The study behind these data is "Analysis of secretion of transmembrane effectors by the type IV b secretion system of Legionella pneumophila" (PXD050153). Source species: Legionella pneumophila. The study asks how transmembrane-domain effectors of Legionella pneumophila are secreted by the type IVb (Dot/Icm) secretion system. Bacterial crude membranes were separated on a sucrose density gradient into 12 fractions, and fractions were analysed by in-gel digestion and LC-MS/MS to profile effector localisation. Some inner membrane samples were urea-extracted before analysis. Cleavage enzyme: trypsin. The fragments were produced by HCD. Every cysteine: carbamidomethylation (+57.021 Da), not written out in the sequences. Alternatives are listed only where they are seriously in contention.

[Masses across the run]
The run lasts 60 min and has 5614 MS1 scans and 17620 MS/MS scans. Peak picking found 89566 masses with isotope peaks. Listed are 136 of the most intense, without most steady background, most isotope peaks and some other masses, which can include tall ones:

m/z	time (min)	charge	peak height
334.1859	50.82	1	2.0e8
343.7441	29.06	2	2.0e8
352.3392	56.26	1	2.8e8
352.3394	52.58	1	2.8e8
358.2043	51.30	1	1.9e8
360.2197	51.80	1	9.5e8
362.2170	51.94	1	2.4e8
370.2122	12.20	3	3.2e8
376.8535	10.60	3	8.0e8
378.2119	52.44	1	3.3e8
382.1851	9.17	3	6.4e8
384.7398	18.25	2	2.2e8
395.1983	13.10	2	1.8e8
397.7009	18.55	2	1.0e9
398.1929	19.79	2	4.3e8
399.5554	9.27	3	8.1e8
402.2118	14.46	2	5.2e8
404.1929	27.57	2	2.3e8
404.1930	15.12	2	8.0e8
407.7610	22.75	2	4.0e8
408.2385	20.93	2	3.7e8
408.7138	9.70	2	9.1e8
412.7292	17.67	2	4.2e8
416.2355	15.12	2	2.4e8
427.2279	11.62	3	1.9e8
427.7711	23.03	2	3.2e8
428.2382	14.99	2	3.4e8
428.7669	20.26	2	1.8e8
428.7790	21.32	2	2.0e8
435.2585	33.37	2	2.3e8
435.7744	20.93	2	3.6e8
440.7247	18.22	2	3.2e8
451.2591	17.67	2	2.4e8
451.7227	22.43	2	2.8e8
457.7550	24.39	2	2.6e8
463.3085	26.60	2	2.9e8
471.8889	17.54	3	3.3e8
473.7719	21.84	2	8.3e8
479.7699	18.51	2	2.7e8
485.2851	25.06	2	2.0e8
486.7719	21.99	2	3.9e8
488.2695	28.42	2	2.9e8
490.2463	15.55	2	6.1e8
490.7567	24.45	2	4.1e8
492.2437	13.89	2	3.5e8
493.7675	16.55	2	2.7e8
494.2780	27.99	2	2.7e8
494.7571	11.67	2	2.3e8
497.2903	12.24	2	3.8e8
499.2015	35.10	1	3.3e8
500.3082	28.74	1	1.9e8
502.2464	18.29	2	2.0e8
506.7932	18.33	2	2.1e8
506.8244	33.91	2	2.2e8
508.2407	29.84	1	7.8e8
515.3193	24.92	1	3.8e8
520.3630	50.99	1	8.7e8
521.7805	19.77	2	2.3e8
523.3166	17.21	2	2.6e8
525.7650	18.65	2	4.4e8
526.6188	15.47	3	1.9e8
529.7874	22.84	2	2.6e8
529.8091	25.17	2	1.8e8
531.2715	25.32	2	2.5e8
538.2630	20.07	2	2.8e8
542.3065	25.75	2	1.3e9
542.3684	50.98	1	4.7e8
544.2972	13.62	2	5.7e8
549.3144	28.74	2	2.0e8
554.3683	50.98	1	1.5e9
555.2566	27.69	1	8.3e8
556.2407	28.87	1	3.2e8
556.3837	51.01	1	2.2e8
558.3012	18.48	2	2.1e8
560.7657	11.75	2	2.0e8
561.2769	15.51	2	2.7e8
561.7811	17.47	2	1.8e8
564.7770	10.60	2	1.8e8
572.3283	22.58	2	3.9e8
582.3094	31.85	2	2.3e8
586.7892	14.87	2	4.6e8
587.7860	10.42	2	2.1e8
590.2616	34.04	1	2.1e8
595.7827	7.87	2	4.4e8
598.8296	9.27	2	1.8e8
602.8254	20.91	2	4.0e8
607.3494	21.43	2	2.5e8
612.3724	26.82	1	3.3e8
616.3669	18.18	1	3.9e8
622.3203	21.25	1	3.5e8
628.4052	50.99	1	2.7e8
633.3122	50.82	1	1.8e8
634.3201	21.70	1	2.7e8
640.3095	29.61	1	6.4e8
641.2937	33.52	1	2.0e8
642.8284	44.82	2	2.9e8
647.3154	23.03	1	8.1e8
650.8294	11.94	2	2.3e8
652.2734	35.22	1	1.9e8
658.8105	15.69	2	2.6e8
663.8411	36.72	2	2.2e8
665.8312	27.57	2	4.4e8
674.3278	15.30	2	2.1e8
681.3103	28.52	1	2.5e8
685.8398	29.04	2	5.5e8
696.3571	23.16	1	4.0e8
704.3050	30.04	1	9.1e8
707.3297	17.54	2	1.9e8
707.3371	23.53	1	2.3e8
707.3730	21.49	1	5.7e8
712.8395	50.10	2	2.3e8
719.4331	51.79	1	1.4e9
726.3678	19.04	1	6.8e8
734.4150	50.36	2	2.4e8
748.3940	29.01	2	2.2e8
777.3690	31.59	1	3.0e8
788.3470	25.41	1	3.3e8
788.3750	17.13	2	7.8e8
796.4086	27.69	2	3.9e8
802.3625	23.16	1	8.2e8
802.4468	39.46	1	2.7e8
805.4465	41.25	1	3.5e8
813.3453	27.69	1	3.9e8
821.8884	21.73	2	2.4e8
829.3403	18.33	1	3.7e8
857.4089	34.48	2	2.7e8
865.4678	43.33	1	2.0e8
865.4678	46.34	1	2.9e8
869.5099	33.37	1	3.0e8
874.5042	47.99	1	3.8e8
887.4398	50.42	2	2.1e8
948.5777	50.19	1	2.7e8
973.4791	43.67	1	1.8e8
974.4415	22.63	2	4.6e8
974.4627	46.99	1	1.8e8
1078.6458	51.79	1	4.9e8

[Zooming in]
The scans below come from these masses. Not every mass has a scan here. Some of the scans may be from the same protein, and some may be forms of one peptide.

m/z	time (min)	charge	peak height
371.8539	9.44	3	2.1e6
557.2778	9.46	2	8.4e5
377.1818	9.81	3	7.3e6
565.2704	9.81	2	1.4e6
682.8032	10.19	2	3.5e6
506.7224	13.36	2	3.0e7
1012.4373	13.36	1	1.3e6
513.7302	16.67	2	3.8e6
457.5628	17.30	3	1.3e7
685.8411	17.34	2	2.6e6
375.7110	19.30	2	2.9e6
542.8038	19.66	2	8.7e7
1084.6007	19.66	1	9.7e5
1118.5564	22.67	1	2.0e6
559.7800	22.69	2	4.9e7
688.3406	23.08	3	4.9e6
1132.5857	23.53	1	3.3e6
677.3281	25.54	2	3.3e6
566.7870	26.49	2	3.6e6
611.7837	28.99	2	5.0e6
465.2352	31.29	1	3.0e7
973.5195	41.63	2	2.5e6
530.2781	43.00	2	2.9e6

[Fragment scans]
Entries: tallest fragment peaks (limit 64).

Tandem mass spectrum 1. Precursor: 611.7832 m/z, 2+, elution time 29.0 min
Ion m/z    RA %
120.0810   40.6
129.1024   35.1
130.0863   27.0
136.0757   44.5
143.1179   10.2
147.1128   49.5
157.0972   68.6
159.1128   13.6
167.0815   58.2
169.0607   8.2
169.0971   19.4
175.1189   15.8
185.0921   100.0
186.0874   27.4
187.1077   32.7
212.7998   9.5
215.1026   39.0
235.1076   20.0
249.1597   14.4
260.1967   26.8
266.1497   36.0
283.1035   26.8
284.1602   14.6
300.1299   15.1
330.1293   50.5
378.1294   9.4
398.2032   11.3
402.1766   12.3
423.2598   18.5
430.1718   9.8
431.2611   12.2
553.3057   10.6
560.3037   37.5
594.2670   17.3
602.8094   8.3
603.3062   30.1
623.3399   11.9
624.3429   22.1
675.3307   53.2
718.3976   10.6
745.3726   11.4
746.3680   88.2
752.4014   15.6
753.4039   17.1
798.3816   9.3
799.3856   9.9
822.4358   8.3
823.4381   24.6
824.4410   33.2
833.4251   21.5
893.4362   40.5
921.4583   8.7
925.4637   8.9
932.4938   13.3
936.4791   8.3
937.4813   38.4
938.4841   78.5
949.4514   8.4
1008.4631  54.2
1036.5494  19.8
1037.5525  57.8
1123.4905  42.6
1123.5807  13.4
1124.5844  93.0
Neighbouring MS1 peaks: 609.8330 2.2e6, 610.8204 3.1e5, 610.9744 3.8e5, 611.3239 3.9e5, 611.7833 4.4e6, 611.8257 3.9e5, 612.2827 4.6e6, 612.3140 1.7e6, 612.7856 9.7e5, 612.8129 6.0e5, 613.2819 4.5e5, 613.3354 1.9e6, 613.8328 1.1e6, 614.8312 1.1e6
Best hit: VDDFADEE(me)LR - fairly high, 85%
Source protein: Acyl-coenzyme A dehydrogenase (JBK99_01050, A0AAN5PXL8)
Peak labels:
- immonium F, 120.0810
- y1, 175.1189
- a2, 187.1077
- b2, 215.1026
- b3, 330.1293
- int. DDF, 378.1294
- y3, 431.2611
- y4, 560.3037
- y5, 675.3307
- y6, 746.3680
- y7, 893.4362
- y8, 1008.4631
- y9, 1123.4905

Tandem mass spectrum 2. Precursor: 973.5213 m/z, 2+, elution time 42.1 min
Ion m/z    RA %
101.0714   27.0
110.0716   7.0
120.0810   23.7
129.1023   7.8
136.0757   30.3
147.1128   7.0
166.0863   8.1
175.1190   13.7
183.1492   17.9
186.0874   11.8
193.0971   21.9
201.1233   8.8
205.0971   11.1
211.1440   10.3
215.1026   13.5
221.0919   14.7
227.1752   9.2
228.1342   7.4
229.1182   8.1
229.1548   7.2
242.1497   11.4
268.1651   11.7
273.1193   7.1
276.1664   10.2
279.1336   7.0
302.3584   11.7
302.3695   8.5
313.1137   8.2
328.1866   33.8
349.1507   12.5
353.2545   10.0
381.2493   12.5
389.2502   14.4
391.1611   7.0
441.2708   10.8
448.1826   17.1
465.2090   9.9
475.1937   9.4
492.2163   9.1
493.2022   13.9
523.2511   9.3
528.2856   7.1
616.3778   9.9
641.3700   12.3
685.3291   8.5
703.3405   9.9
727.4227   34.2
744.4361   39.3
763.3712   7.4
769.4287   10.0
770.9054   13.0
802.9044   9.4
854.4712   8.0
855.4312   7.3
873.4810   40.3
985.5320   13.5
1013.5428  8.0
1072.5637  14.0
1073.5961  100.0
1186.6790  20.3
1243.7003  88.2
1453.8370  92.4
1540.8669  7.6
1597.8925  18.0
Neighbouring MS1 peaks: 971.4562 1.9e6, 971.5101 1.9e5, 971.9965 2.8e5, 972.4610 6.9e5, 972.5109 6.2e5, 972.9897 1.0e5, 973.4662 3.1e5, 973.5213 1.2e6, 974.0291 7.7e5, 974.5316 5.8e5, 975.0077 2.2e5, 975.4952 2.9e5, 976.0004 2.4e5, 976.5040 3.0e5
Best hit: GYQGSPIGITVEGANILTR - high, 99%
Source protein: Acyl-coenzyme A dehydrogenase (JBK99_01050, A0AAN5PXL8)
Peak labels:
- immonium Q, 101.0714
- immonium Y, 136.0757
- y1, 175.1190
- int. PI-CO, 183.1492
- int. QG, 186.0874
- a2, 193.0971
- int. TV, 201.1233
- int. PI, 211.1440
- b2, 221.0919
- int. IL, 227.1752
- int. NI, 228.1342
- int. VE, 229.1182
- int. PIG, 268.1651
- int. QGS, 273.1193
- y2, 276.1664
- b3, 349.1507
- int. PIGI, 381.2493
- y3, 389.2502
- a5, 465.2090
- b5-H2O, 475.1937
- b5, 493.2022
- y5, 616.3778
- b7-H2O, 685.3291
- b7, 703.3405
- y14^2+, 727.4227
- y7, 744.4361
- y17-H2O^2+, 854.4712
- b9-H2O, 855.4312
- y8, 873.4810
- y10, 1073.5961
- y11, 1186.6790
- y12, 1243.7003
- y14, 1453.8370
- y15, 1540.8669
- y16, 1597.8925

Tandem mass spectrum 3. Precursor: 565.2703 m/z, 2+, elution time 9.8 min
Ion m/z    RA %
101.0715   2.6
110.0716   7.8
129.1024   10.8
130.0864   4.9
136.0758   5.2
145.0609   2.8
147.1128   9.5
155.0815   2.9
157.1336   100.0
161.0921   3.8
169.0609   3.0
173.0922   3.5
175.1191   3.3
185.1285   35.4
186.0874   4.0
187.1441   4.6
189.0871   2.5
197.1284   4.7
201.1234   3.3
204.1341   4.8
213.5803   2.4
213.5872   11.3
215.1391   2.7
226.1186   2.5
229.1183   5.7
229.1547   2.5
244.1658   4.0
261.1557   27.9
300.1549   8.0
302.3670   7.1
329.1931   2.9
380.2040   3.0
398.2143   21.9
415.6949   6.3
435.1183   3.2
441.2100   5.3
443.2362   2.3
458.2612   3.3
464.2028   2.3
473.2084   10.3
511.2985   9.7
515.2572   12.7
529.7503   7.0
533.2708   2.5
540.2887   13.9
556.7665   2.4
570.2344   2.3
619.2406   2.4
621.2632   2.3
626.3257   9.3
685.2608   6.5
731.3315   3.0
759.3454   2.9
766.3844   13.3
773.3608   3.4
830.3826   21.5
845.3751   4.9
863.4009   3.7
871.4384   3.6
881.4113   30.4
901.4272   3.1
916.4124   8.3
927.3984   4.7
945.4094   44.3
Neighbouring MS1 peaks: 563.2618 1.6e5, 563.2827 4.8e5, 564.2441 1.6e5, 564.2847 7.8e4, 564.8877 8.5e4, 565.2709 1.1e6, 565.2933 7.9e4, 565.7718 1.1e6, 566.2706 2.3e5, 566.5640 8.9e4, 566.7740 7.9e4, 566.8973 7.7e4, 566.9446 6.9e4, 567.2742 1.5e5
Best hit: ALDGM(ox)DIHGGK - high, 99%
Source protein: Acyl-coenzyme A dehydrogenase (JBK99_01050, A0AAN5PXL8)
Peak labels:
- immonium H, 110.0716
- y1-H2O, 129.1024
- y1-NH3, 130.0864
- y1, 147.1128
- a2, 157.1336
- b2, 185.1285
- int. LD-CO, 201.1234
- y2, 204.1341
- int. LD, 229.1183
- y3, 261.1557
- b3, 300.1549
- y4-H2O, 380.2040
- y4, 398.2143
- y8^2+, 415.6949
- int. DGM(ox)D, 435.1183
- y9-CH4SO^2+, 441.2100
- y9-H2O^2+, 464.2028
- y9^2+, 473.2084
- y5, 511.2985
- y10^2+, 529.7503
- parent-CH4SO^2+, 533.2708
- b6, 619.2406
- y6, 626.3257
- y8-CH4SO, 766.3844
- y7, 773.3608
- y8, 830.3826
- y9-CH4SO, 881.4113
- y9-H2O, 927.3984
- y9, 945.4094

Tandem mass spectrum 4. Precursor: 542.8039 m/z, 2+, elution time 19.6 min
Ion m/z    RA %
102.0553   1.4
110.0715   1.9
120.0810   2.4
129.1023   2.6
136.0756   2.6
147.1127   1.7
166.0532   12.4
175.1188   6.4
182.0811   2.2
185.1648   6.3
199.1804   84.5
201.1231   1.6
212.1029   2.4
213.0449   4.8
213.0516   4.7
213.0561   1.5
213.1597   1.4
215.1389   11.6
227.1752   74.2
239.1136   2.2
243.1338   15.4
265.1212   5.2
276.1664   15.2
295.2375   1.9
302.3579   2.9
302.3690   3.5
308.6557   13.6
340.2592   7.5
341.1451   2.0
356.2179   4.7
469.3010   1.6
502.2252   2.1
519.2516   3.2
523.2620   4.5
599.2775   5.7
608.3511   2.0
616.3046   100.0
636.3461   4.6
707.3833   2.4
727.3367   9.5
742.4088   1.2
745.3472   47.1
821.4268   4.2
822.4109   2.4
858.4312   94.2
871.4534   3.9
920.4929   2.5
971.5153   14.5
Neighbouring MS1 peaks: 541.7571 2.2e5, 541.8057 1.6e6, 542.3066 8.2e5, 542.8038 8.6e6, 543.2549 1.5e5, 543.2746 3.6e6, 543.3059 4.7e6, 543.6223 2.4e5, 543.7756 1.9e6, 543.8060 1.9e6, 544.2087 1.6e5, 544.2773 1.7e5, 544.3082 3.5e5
Best hit: ILIEPNETR - high, 99%
Source protein: Acyl-coenzyme A dehydrogenase (JBK99_01050, A0AAN5PXL8)
Peak labels:
- immonium E, 102.0553
- y1, 175.1188
- a2, 199.1804
- int. PN, 212.1029
- int. IE-CO, 215.1389
- b2, 227.1752
- int. IE, 243.1338
- y2, 276.1664
- y5^2+, 308.6557
- b3, 340.2592
- int. EPN, 341.1451
- int. LIE, 356.2179
- b4, 469.3010
- y4-NH3, 502.2252
- y4, 519.2516
- y5-NH3, 599.2775
- y5, 616.3046
- y6-H2O, 727.3367
- y6, 745.3472
- y7, 858.4312
- y8, 971.5153

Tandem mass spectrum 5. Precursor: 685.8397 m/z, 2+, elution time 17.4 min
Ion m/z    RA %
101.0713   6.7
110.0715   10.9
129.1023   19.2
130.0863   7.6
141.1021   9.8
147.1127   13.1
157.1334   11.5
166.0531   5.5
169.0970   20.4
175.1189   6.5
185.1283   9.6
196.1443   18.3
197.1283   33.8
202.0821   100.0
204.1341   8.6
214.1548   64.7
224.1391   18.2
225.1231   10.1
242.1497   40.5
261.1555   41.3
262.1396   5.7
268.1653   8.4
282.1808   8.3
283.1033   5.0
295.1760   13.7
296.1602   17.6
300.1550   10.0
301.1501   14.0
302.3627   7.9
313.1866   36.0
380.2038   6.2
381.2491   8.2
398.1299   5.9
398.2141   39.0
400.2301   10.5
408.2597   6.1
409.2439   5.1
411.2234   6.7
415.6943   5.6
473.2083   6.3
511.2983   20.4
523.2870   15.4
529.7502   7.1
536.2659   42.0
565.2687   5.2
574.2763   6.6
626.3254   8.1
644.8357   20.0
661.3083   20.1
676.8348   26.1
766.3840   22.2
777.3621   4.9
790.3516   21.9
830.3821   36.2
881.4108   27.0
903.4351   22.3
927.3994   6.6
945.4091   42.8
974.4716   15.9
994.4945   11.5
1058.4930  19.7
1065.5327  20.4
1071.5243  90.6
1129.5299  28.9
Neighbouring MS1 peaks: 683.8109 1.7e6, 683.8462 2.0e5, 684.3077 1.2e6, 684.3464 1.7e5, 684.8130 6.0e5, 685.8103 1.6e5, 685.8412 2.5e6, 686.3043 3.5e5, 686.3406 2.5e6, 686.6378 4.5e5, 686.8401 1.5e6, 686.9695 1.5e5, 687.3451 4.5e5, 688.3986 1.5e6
Against scan 3, this peptide measures about 241.14 Da heavier. Recurring here: that scan's y4, y5, y6, y8, y8^2+, y9, y9^2+ and y10^2+.
Best hit: QLALDGM(ox)DIHGGK - high, 99%
Source protein: Acyl-coenzyme A dehydrogenase (JBK99_01050, A0AAN5PXL8)
Peak labels:
- a1, 101.0713
- immonium H, 110.0715
- y1-H2O, 129.1023
- y1-NH3, 130.0863
- y1, 147.1127
- int. LA-CO, 157.1334
- int. LA, 185.1283
- y2, 204.1341
- a2, 214.1548
- b2-H2O, 224.1391
- b2-NH3, 225.1231
- b2, 242.1497
- y3, 261.1555
- b3-H2O, 295.1760
- b3-NH3, 296.1602
- int. ALD, 300.1550
- b3, 313.1866
- y4-H2O, 380.2038
- y4, 398.2141
- b4-H2O, 408.2597
- b4-NH3, 409.2439
- y8^2+, 415.6943
- y9^2+, 473.2083
- y5, 511.2983
- b5-H2O, 523.2870
- y10^2+, 529.7502
- y11^2+, 565.2687
- y6, 626.3254
- parent-H2O^2+, 676.8348
- y8-CH4SO, 766.3840
- y8, 830.3821
- y9-CH4SO, 881.4108
- y9-H2O, 927.3994
- y9, 945.4091
- y10-CH4SO, 994.4945
- y10, 1058.4930
- y11-CH4SO, 1065.5327
- y11, 1129.5299

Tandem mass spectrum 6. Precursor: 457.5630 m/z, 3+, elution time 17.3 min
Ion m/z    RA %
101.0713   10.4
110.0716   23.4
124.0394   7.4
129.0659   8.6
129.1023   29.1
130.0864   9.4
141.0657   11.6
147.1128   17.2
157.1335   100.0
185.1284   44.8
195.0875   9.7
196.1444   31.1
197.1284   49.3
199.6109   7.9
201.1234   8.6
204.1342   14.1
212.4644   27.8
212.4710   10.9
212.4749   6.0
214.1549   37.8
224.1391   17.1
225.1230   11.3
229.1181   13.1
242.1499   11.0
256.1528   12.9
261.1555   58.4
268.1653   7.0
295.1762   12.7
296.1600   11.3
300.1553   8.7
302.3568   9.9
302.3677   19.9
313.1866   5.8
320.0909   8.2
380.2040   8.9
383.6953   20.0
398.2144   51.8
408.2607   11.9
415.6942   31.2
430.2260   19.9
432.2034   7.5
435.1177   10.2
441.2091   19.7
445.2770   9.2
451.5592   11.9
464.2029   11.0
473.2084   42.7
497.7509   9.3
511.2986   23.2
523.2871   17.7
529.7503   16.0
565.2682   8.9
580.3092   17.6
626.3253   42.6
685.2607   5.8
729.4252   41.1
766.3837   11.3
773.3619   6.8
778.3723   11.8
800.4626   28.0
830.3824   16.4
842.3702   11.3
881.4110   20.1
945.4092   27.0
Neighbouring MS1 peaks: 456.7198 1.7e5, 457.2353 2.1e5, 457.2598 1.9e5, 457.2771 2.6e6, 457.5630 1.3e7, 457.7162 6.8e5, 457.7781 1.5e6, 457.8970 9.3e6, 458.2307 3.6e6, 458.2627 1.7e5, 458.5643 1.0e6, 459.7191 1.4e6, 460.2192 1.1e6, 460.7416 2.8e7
Same neutral mass as scan 5, at another charge and at about the same time. Shared peaks include that scan's y5, y6, y8, y8^2+, y9, y9^2+, y10^2+ and y11^2+.
Best hit: QLALDGM(ox)DIHGGK - high, 99%
Source protein: Acyl-coenzyme A dehydrogenase (JBK99_01050, A0AAN5PXL8)
Peak labels:
- a1, 101.0713
- immonium H, 110.0716
- y1-H2O, 129.1023
- y1-NH3, 130.0864
- y1, 147.1128
- int. LA-CO, 157.1335
- int. LA, 185.1284
- int. HG, 195.0875
- y4^2+, 199.6109
- int. LD-CO, 201.1234
- y2, 204.1342
- a2, 214.1549
- b2-H2O, 224.1391
- b2-NH3, 225.1230
- int. LD, 229.1181
- b2, 242.1499
- y5^2+, 256.1528
- y3, 261.1555
- b3-H2O, 295.1762
- b3-NH3, 296.1600
- int. ALD, 300.1553
- b3, 313.1866
- int. DGM(ox), 320.0909
- y4-H2O, 380.2040
- y8-CH4SO^2+, 383.6953
- y4, 398.2144
- b4-H2O, 408.2607
- y8^2+, 415.6942
- int. DGM(ox)D, 435.1177
- y9-CH4SO^2+, 441.2091
- parent-H2O^3+, 451.5592
- y9-H2O^2+, 464.2029
- y9^2+, 473.2084
- y10-CH4SO^2+, 497.7509
- y5, 511.2986
- b5-H2O, 523.2871
- y10^2+, 529.7503
- y11^2+, 565.2682
- b6-H2O, 580.3092
- y6, 626.3253
- y8-CH4SO, 766.3837
- y7, 773.3619
- y8, 830.3824
- b8-H2O, 842.3702
- y9-CH4SO, 881.4110
- y9, 945.4092

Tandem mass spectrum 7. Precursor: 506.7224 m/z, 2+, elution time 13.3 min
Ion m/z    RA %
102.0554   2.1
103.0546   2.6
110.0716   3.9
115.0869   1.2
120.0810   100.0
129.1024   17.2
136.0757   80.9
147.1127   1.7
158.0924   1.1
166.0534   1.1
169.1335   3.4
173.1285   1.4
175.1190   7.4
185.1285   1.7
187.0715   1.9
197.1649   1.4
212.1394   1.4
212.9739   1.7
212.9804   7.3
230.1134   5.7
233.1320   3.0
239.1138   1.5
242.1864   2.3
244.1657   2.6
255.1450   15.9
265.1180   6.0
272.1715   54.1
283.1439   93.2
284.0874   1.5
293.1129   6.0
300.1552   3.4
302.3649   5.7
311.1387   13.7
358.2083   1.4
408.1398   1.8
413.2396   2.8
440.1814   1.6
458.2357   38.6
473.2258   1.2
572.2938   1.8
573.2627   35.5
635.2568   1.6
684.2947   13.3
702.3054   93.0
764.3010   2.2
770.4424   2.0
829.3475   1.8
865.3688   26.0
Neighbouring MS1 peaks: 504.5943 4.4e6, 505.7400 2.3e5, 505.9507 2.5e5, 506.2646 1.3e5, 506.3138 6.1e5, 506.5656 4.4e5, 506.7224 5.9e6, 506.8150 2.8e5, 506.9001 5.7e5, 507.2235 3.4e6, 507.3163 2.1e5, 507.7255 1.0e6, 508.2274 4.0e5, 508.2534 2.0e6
Best hit: FYEDGEPR - high, 99%
Source protein: Acyl-coenzyme A dehydrogenase (JBK99_01050, A0AAN5PXL8)
Peak labels:
- immonium E, 102.0554
- immonium F, 120.0810
- immonium Y, 136.0757
- y1-NH3, 158.0924
- y1, 175.1190
- int. GE, 187.0715
- y2-NH3, 255.1450
- int. YE-CO, 265.1180
- y2, 272.1715
- a2, 283.1439
- int. YE, 293.1129
- b2, 311.1387
- int. YED, 408.1398
- b3, 440.1814
- y4, 458.2357
- y5, 573.2627
- y6-H2O, 684.2947
- y6, 702.3054
- y7, 865.3688

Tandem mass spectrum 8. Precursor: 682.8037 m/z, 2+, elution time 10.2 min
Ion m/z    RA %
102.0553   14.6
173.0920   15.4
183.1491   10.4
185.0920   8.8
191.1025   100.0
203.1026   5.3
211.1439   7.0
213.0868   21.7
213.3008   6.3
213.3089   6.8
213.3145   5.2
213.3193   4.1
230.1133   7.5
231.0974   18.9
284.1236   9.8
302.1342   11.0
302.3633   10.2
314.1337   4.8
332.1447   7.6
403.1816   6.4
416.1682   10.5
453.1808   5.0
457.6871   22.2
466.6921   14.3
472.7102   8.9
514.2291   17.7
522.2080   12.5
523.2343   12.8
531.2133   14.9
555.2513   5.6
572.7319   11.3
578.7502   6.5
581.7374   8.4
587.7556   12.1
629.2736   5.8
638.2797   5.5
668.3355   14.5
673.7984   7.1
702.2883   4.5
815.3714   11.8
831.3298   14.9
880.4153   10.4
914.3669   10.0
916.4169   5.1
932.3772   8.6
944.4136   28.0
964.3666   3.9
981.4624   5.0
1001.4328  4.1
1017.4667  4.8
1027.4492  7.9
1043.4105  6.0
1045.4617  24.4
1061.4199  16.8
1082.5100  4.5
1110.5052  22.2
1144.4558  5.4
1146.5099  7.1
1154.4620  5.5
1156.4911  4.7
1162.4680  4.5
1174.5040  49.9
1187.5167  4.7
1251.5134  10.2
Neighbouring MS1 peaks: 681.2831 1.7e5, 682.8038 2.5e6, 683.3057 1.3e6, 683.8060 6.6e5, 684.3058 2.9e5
Best hit: IPARDDM(ox)ETETA - high, 99%
Source protein: Acyl-coenzyme A dehydrogenase (JBK99_01050, A0AAN5PXL8)
Peak labels:
- immonium E, 102.0553
- y2-H2O, 173.0920
- a2, 183.1491
- y2, 191.1025
- int. ET-CO, 203.1026
- b2, 211.1439
- int. ET-H2O, 213.0868
- int. ET, 231.0974
- y3-H2O, 302.1342
- int. TET-H2O, 314.1337
- int. TET, 332.1447
- y4-H2O, 403.1816
- b8^2+, 472.7102
- b9-H2O^2+, 514.2291
- b9^2+, 523.2343
- int. PARDD, 555.2513
- b10-H2O^2+, 578.7502
- b10^2+, 587.7556
- b11-H2O^2+, 629.2736
- b11^2+, 638.2797
- b6, 668.3355
- parent-H2O^2+, 673.7984
- int. PARDDM(ox), 702.2883
- b7, 815.3714
- b8-CH4SO, 880.4153
- a8, 916.4169
- b8, 944.4136
- b9-CH4SO, 981.4624
- a9, 1017.4667
- b9-H2O, 1027.4492
- b9, 1045.4617
- b10-CH4SO, 1110.5052
- a10, 1146.5099
- y10, 1154.4620
- b10-H2O, 1156.4911
- b10, 1174.5040
- y11-CH4SO, 1187.5167
- y11, 1251.5134

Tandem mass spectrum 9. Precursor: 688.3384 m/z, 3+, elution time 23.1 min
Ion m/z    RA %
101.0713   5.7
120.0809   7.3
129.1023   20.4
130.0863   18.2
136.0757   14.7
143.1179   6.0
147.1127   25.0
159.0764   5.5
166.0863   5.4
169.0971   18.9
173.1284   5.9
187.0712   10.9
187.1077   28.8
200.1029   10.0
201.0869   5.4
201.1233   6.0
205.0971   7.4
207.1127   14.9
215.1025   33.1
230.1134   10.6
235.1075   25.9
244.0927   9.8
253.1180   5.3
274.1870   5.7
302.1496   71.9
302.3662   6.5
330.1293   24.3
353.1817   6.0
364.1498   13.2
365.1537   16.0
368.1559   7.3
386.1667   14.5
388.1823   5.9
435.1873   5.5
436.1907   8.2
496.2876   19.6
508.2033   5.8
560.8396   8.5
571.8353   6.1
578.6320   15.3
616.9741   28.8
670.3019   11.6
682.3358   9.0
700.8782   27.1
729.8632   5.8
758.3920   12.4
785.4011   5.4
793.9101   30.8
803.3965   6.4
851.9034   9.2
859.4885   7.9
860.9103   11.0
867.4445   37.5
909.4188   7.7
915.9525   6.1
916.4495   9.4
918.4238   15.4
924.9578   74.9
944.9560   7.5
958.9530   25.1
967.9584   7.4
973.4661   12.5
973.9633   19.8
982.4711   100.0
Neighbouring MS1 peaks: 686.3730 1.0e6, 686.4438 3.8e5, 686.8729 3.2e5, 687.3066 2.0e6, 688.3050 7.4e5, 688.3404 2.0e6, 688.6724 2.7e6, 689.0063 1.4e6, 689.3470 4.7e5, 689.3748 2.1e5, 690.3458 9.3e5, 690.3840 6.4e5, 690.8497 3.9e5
Best hit: VDDFADEELRRPSSLGEK - fairly high, 90%
Source protein: Acyl-coenzyme A dehydrogenase (JBK99_01050, A0AAN5PXL8)
Peak labels:
- immonium F, 120.0809
- y1-H2O, 129.1023
- y1-NH3, 130.0863
- y1, 147.1127
- int. AD-CO, 159.0764
- int. SL-CO, 173.1284
- int. AD, 187.0712
- a2, 187.1077
- int. SL, 201.1233
- b2, 215.1025
- y6-NH3^2+, 302.1496
- b3, 330.1293
- y10^2+, 571.8353
- y15^3+, 578.6320
- y16^3+, 616.9741
- parent-H2O^3+, 682.3358
- y12^2+, 700.8782
- y13^2+, 758.3920
- y14-NH3^2+, 785.4011
- y14^2+, 793.9101
- y15^2+, 867.4445
- y16-H2O^2+, 915.9525
- y16-NH3^2+, 916.4495
- y16^2+, 924.9578
- b17^2+, 958.9530
- y17-H2O^2+, 973.4661
- y17-NH3^2+, 973.9633
- y17^2+, 982.4711

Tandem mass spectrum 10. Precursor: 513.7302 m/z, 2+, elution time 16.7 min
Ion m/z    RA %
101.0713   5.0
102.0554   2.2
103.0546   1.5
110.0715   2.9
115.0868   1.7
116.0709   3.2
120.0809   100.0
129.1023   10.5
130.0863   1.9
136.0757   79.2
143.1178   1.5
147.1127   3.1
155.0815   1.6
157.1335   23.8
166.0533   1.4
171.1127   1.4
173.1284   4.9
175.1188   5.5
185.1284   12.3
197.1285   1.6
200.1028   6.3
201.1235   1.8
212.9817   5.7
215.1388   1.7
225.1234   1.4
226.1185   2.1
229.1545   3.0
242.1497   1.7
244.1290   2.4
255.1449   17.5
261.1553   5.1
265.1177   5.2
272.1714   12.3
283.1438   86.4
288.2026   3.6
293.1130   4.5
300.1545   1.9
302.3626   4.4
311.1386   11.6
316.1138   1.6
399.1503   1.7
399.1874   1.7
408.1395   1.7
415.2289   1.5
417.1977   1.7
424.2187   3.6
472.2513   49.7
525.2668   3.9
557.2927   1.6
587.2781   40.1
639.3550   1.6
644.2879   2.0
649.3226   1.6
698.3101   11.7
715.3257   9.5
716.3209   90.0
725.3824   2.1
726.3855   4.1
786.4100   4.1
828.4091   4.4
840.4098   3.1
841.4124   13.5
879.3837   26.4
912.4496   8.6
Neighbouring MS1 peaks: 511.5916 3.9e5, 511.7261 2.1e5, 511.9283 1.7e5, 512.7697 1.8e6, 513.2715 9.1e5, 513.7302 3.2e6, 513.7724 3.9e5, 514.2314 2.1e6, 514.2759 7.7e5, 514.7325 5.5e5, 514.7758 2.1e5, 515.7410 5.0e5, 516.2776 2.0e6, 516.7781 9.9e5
Compared with scan 7, the neutral mass is about 14.02 Da heavier. Recurring here: that scan's b2, y1 and y2. Shifted by that mass: scan 7's y4 to 472.2513, y5 to 587.2781, y6 to 716.3209, y7 to 879.3837.
Best hit: FYEDGE(me)PR - fairly high, 90%
Source protein: Acyl-coenzyme A dehydrogenase (JBK99_01050, A0AAN5PXL8)
Peak labels:
- immonium E, 102.0554
- immonium F, 120.0809
- immonium Y, 136.0757
- y1, 175.1188
- y2-NH3, 255.1449
- int. YE-CO, 265.1177
- y2, 272.1714
- a2, 283.1438
- int. YE, 293.1130
- b2, 311.1386
- int. DGE(me), 316.1138
- int. YED, 408.1395
- y3, 415.2289
- y4, 472.2513
- y5, 587.2781
- y6-H2O, 698.3101
- y6, 716.3209
- y7, 879.3837

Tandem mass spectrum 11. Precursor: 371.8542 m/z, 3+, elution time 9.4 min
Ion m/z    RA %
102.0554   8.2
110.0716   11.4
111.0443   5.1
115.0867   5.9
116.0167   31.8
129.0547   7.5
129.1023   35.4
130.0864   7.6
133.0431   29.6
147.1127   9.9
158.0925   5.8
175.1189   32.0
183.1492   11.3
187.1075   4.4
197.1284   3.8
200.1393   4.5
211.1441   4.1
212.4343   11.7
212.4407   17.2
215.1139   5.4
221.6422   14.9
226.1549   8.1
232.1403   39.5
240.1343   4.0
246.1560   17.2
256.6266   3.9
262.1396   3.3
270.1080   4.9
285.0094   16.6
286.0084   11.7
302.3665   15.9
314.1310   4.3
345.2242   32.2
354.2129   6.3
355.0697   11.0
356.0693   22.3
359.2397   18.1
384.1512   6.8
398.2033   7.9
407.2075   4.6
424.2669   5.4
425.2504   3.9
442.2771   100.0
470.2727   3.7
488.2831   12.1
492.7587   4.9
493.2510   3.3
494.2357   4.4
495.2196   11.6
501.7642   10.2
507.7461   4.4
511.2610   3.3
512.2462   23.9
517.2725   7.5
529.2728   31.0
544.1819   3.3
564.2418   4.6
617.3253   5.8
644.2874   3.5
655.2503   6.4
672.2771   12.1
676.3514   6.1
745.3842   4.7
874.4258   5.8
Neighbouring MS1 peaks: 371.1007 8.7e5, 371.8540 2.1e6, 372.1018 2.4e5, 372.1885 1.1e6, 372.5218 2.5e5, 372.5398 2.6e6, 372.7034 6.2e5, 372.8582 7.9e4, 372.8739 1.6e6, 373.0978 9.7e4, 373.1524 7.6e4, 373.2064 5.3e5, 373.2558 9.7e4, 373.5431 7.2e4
Best hit: KPGDNCPLGR - high, 99%
Source protein: Acyl-coenzyme A dehydrogenase (JBK99_01050, A0AAN5PXL8)
Peak labels:
- immonium C(cam), 133.0431
- y1-NH3, 158.0925
- y1, 175.1189
- y2-NH3, 215.1139
- y4^2+, 221.6422
- b2, 226.1549
- y2, 232.1403
- b5^2+, 256.6266
- int. PGD, 270.1080
- y3, 345.2242
- int. PGDN, 384.1512
- b4, 398.2033
- y4-H2O, 424.2669
- y4-NH3, 425.2504
- y4, 442.2771
- b5-H2O, 494.2357
- b5-NH3, 495.2196
- b5, 512.2462
- int. PGDNC, 544.1819
- b6-NH3, 655.2503
- b6, 672.2771

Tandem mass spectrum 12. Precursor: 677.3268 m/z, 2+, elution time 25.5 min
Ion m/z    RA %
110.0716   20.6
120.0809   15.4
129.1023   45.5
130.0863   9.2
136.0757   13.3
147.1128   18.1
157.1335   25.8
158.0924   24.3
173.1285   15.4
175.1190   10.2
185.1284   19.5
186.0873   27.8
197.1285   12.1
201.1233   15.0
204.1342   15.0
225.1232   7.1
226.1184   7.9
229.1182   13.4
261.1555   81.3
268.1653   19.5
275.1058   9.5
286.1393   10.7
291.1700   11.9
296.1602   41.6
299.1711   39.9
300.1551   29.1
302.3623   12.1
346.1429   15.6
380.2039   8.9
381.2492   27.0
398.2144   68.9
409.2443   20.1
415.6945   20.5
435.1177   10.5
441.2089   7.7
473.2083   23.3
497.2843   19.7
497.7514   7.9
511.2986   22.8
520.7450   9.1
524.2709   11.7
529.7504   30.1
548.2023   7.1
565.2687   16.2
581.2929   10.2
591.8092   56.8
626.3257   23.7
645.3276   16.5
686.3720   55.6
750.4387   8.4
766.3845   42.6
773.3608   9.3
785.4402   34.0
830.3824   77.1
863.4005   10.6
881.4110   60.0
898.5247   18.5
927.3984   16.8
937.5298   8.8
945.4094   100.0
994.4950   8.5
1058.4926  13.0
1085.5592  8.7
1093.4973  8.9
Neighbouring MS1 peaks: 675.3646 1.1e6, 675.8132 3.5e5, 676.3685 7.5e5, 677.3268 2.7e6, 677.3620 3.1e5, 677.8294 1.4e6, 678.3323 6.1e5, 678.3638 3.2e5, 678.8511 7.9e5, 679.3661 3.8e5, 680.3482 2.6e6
Compared with scan 5, this peptide measures about 17.03 Da lighter. Recurring here: that scan's y6, y8, y8^2+, y9, y9^2+, y10, y10^2+ and y11^2+. Moved by the same mass: that scan's b2 to 225.1232, b3 to 296.1602.
Best hit: (pyro)-QLALDGM(ox)DIHGGK - high, 99%
Source protein: Acyl-coenzyme A dehydrogenase (JBK99_01050, A0AAN5PXL8)
Peak labels:
- immonium H, 110.0716
- y1-H2O, 129.1023
- y1-NH3, 130.0863
- y1, 147.1128
- int. LA-CO, 157.1335
- int. LA, 185.1284
- a2, 197.1285
- int. LD-CO, 201.1233
- y2, 204.1342
- b2, 225.1232
- int. LD, 229.1182
- y3, 261.1555
- a3, 268.1653
- int. LDG, 286.1393
- b3, 296.1602
- int. ALD, 300.1551
- y4-H2O, 380.2039
- a4, 381.2492
- y4, 398.2144
- b4, 409.2443
- y8^2+, 415.6945
- int. DGM(ox)D, 435.1177
- y9-CH4SO^2+, 441.2089
- y9^2+, 473.2083
- y10-CH4SO^2+, 497.7514
- y5, 511.2986
- y10-H2O^2+, 520.7450
- b5, 524.2709
- y10^2+, 529.7504
- y11^2+, 565.2687
- b6, 581.2929
- y6, 626.3257
- parent-CH4SO^2+, 645.3276
- y8-CH4SO, 766.3845
- y7, 773.3608
- y8, 830.3824
- y9-CH4SO, 881.4110
- y9-H2O, 927.3984
- y9, 945.4094
- y10-CH4SO, 994.4950
- y10, 1058.4926
- b10, 1093.4973

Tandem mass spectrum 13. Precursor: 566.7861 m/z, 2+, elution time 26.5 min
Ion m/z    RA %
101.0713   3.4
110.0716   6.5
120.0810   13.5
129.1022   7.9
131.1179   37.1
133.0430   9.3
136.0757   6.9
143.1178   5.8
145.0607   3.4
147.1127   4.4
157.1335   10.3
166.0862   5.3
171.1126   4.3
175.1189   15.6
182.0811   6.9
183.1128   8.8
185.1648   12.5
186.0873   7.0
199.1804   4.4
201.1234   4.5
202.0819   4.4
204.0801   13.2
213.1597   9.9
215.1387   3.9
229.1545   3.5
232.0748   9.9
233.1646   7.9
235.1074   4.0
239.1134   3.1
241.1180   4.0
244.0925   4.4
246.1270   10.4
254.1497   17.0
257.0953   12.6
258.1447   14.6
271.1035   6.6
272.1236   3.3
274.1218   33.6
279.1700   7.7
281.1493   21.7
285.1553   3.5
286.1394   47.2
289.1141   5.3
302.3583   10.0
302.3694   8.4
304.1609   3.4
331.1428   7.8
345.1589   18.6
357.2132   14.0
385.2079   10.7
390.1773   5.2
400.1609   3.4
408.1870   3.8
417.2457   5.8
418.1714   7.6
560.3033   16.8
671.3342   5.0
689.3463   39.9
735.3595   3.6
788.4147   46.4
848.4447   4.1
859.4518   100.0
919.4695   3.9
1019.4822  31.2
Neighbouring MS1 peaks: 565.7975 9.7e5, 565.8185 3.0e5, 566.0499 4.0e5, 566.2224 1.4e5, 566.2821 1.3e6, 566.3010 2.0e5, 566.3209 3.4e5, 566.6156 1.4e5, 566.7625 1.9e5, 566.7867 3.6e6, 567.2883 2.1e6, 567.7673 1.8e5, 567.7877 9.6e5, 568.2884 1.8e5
Best hit: ICAVEE(me)LER - fairly high, 90%
Source protein: Acyl-coenzyme A dehydrogenase (JBK99_01050, A0AAN5PXL8)
Peak labels:
- immonium C(cam), 133.0430
- int. AV-CO, 143.1178
- int. AV, 171.1126
- y1, 175.1189
- int. CA-CO, 204.0801
- int. CA, 232.0748
- a2, 246.1270
- b2, 274.1218
- y2, 304.1609
- int. CAV, 331.1428
- b3, 345.1589
- y3, 417.2457
- y4, 560.3033
- y5-H2O, 671.3342
- y5, 689.3463
- y6, 788.4147
- y7, 859.4518
- y8, 1019.4822

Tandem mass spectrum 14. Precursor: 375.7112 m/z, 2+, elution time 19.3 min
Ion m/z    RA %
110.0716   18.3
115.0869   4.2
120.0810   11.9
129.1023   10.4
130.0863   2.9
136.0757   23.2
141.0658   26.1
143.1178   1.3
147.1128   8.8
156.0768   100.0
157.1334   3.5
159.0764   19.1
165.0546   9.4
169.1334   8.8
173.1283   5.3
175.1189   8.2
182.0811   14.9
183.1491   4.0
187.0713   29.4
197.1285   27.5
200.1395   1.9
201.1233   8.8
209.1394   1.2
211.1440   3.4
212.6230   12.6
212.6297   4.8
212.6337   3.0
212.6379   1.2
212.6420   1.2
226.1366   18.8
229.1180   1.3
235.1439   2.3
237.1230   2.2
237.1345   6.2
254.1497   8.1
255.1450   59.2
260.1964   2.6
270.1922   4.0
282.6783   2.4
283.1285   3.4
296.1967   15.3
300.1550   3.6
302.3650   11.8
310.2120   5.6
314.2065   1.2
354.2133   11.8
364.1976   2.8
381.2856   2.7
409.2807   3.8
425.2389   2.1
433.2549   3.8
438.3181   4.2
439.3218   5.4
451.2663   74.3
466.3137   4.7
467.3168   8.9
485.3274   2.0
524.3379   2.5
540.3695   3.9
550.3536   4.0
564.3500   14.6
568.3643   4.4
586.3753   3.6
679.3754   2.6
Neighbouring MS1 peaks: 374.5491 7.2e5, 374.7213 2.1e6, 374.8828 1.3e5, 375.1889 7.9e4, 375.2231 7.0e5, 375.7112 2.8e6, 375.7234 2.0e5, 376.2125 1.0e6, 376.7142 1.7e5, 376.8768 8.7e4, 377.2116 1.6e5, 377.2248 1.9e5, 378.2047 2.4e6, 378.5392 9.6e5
Best hit: ADLPVVH - high, 99%
Source protein: Acyl-coenzyme A dehydrogenase (JBK99_01050, A0AAN5PXL8)
Peak labels:
- immonium H, 110.0716
- y1, 156.0768
- a2, 159.0764
- int. PV-CO, 169.1334
- int. LP-CO, 183.1491
- b2, 187.0713
- int. PV, 197.1285
- int. DL-CO, 201.1233
- int. LP, 211.1440
- y4^2+, 226.1366
- int. DL, 229.1180
- y2-H2O, 237.1345
- y2, 255.1450
- y5^2+, 282.6783
- int. PVV, 296.1967
- b3, 300.1550
- int. LPV, 310.2120
- y3, 354.2133
- int. LPVV, 409.2807
- int. DLPV, 425.2389
- y4-H2O, 433.2549
- y4, 451.2663
- y5, 564.3500
- y6, 679.3754

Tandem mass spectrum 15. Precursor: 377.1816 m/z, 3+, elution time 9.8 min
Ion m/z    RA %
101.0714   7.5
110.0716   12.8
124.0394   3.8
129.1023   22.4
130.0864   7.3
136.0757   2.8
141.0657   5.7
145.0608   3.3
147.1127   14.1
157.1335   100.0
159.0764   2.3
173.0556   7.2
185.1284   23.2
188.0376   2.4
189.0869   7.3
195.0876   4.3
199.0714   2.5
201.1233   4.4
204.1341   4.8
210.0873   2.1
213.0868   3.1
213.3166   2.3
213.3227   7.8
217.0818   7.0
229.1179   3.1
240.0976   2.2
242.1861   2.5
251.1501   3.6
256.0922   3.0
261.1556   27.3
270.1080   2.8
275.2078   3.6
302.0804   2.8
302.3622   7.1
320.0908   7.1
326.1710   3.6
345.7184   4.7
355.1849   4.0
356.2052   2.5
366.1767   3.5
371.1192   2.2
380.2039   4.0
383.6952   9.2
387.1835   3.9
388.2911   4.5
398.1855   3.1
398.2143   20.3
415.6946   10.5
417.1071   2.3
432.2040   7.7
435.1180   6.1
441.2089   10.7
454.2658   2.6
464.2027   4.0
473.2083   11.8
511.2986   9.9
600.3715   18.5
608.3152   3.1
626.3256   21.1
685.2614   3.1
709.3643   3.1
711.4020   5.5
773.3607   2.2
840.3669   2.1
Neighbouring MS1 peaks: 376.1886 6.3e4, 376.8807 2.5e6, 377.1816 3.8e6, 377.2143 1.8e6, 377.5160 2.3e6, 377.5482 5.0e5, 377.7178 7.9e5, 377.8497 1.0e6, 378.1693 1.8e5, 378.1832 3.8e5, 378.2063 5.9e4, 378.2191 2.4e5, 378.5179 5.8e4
Same neutral mass as scan 3, at another charge and at about the same time. Shared peaks include scan 3's y2, y3, y4, y5, y6, y7, y8^2+ and y9^2+.
Best hit: ALDGM(ox)DIHGGK - high, 99%
Source protein: Acyl-coenzyme A dehydrogenase (JBK99_01050, A0AAN5PXL8)
Peak labels:
- immonium H, 110.0716
- y1-H2O, 129.1023
- y1-NH3, 130.0864
- int. DG-CO, 145.0608
- y1, 147.1127
- a2, 157.1335
- int. DG, 173.0556
- b2, 185.1284
- int. HG, 195.0876
- int. LD-CO, 201.1233
- y2, 204.1341
- int. LD, 229.1179
- int. IH, 251.1501
- y3, 261.1556
- int. DGM(ox), 320.0908
- y7-CH4SO^2+, 355.1849
- int. DIH, 366.1767
- y4-H2O, 380.2039
- y8-CH4SO^2+, 383.6952
- y7^2+, 387.1835
- y4, 398.2143
- y8^2+, 415.6946
- int. DGM(ox)D, 435.1180
- y9-CH4SO^2+, 441.2089
- y9-H2O^2+, 464.2027
- y9^2+, 473.2083
- y5, 511.2986
- y6-H2O, 608.3152
- y6, 626.3256
- y7-CH4SO, 709.3643
- y7, 773.3607

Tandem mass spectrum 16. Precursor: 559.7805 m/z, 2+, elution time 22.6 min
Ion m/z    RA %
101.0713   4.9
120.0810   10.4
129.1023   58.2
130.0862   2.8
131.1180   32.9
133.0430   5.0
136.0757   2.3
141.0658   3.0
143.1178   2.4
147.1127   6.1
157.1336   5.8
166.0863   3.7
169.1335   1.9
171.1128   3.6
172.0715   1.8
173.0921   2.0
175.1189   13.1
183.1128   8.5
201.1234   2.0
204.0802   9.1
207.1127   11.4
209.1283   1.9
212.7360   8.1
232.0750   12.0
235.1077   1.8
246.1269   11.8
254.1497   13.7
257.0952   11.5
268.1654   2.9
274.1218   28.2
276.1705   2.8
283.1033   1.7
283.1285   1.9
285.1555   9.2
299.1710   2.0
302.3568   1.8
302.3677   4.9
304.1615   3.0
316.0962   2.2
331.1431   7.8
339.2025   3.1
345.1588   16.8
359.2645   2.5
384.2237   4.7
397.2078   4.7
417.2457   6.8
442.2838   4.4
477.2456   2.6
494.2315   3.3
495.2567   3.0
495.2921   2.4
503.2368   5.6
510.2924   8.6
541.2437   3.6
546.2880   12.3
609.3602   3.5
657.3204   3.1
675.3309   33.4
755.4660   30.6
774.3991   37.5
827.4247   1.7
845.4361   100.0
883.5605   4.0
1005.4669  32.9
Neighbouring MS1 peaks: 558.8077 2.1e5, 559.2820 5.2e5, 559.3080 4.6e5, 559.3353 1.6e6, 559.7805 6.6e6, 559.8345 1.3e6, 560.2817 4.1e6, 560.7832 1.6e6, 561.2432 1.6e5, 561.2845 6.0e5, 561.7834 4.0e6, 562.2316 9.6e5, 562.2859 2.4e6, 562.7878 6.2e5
Compared with scan 13, this peptide measures about 14.01 Da lighter. The peaks in common include that scan's b2, b3, y1, y2 and y3. Moved by the same mass: scan 13's y4 to 546.2880, y5 to 675.3309, y6 to 774.3991, y7 to 845.4361, y8 to 1005.4669.
Best hit: ICAVEELER - high, 99%
Source protein: Acyl-coenzyme A dehydrogenase (JBK99_01050, A0AAN5PXL8)
Peak labels:
- immonium C(cam), 133.0430
- int. AV-CO, 143.1178
- int. AV, 171.1128
- y1, 175.1189
- int. CA-CO, 204.0802
- int. CA, 232.0750
- a2, 246.1269
- b2, 274.1218
- y2, 304.1615
- int. CAV, 331.1431
- b3, 345.1588
- y3, 417.2457
- y8-H2O^2+, 494.2315
- y8^2+, 503.2368
- y4, 546.2880
- y5-H2O, 657.3204
- y5, 675.3309
- y6, 774.3991
- y7-H2O, 827.4247
- y7, 845.4361
- y8, 1005.4669

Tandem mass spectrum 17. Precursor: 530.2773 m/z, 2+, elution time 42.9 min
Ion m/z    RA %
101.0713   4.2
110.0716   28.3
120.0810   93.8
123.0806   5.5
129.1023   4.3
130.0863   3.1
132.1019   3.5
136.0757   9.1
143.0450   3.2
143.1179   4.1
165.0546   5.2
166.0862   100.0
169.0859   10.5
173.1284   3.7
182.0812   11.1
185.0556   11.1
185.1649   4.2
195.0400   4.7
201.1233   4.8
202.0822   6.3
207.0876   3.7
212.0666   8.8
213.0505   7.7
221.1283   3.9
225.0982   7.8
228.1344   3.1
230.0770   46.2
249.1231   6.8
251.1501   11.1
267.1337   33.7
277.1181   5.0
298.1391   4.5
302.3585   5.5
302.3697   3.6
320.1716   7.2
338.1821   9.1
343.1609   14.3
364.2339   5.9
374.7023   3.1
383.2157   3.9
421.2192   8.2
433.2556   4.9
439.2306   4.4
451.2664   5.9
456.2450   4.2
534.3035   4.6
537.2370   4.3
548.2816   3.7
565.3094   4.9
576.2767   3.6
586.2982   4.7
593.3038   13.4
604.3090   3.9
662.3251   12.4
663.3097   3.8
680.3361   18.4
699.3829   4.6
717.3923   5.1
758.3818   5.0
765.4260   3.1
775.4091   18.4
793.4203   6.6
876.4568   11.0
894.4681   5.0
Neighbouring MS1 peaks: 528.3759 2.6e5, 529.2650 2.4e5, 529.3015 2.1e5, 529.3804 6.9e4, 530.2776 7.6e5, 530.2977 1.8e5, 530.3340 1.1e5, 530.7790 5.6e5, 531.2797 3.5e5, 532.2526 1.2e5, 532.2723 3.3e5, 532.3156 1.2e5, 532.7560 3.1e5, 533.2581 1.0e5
Best hit: DNILHSLTF - high, 99%
Source protein: Acyl-coenzyme A dehydrogenase (JBK99_01050, A0AAN5PXL8)
Peak labels:
- immonium H, 110.0716
- immonium F, 120.0810
- y1, 166.0862
- int. SL-CO, 173.1284
- int. SL, 201.1233
- a2, 202.0822
- int. HS-H2O, 207.0876
- b2-H2O, 212.0666
- b2-NH3, 213.0505
- int. HS, 225.0982
- int. NI, 228.1344
- b2, 230.0770
- y2-H2O, 249.1231
- int. LH, 251.1501
- y2, 267.1337
- int. LHS-H2O, 320.1716
- int. LHS, 338.1821
- b3, 343.1609
- int. ILH, 364.2339
- int. HSLT, 439.2306
- int. ILHS, 451.2664
- b4, 456.2450
- a5, 565.3094
- b5-NH3, 576.2767
- y5-H2O, 586.2982
- b5, 593.3038
- y5, 604.3090
- b6-H2O, 662.3251
- b6-NH3, 663.3097
- b6, 680.3361
- y6-H2O, 699.3829
- y6, 717.3923
- a7, 765.4260
- b7-H2O, 775.4091
- b7, 793.4203
- b8-H2O, 876.4568
- b8, 894.4681

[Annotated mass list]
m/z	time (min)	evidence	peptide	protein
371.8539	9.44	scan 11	KPGDNCPLGR	Acyl-coenzyme A dehydrogenase (A0AAN5PXL8)
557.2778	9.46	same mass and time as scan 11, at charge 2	KPGDNCPLGR	Acyl-coenzyme A dehydrogenase (A0AAN5PXL8)
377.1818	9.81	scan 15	ALDGM(ox)DIHGGK	Acyl-coenzyme A dehydrogenase (A0AAN5PXL8)
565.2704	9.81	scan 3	ALDGM(ox)DIHGGK	Acyl-coenzyme A dehydrogenase (A0AAN5PXL8)
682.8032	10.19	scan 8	IPARDDM(ox)ETETA	Acyl-coenzyme A dehydrogenase (A0AAN5PXL8)
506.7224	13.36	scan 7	FYEDGEPR	Acyl-coenzyme A dehydrogenase (A0AAN5PXL8)
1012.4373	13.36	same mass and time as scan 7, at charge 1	FYEDGEPR	Acyl-coenzyme A dehydrogenase (A0AAN5PXL8)
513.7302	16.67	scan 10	FYEDGE(me)PR	Acyl-coenzyme A dehydrogenase (A0AAN5PXL8)
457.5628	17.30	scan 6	QLALDGM(ox)DIHGGK	Acyl-coenzyme A dehydrogenase (A0AAN5PXL8)
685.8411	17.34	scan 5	QLALDGM(ox)DIHGGK	Acyl-coenzyme A dehydrogenase (A0AAN5PXL8)
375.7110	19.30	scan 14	ADLPVVH	Acyl-coenzyme A dehydrogenase (A0AAN5PXL8)
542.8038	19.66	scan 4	ILIEPNETR	Acyl-coenzyme A dehydrogenase (A0AAN5PXL8)
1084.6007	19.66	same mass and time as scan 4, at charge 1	ILIEPNETR	Acyl-coenzyme A dehydrogenase (A0AAN5PXL8)
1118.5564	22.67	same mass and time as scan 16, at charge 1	ICAVEELER	Acyl-coenzyme A dehydrogenase (A0AAN5PXL8)
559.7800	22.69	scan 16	ICAVEELER	Acyl-coenzyme A dehydrogenase (A0AAN5PXL8)
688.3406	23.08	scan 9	VDDFADEELRRPSSLGEK	Acyl-coenzyme A dehydrogenase (A0AAN5PXL8)
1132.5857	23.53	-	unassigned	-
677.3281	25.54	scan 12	(pyro)-QLALDGM(ox)DIHGGK	Acyl-coenzyme A dehydrogenase (A0AAN5PXL8)
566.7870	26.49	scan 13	ICAVEE(me)LER	Acyl-coenzyme A dehydrogenase (A0AAN5PXL8)
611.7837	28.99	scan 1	VDDFADEE(me)LR	Acyl-coenzyme A dehydrogenase (A0AAN5PXL8)
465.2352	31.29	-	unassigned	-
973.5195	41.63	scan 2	GYQGSPIGITVEGANILTR	Acyl-coenzyme A dehydrogenase (A0AAN5PXL8)
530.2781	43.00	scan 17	DNILHSLTF	Acyl-coenzyme A dehydrogenase (A0AAN5PXL8)

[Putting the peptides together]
- Scans 1, 2, 3, 4, 5, 6, 7, 8, 9, 10, 11, 12, 13, 14, 15, 16 and 17: 12 peptides of Acyl-coenzyme A dehydrogenase (JBK99_01050, A0AAN5PXL8). These scans cover residues 465-477, 490-508, 631-645, 700-708, 718-727, 735-743, 751-759, 793-810 and 817-828 of its 828 residues.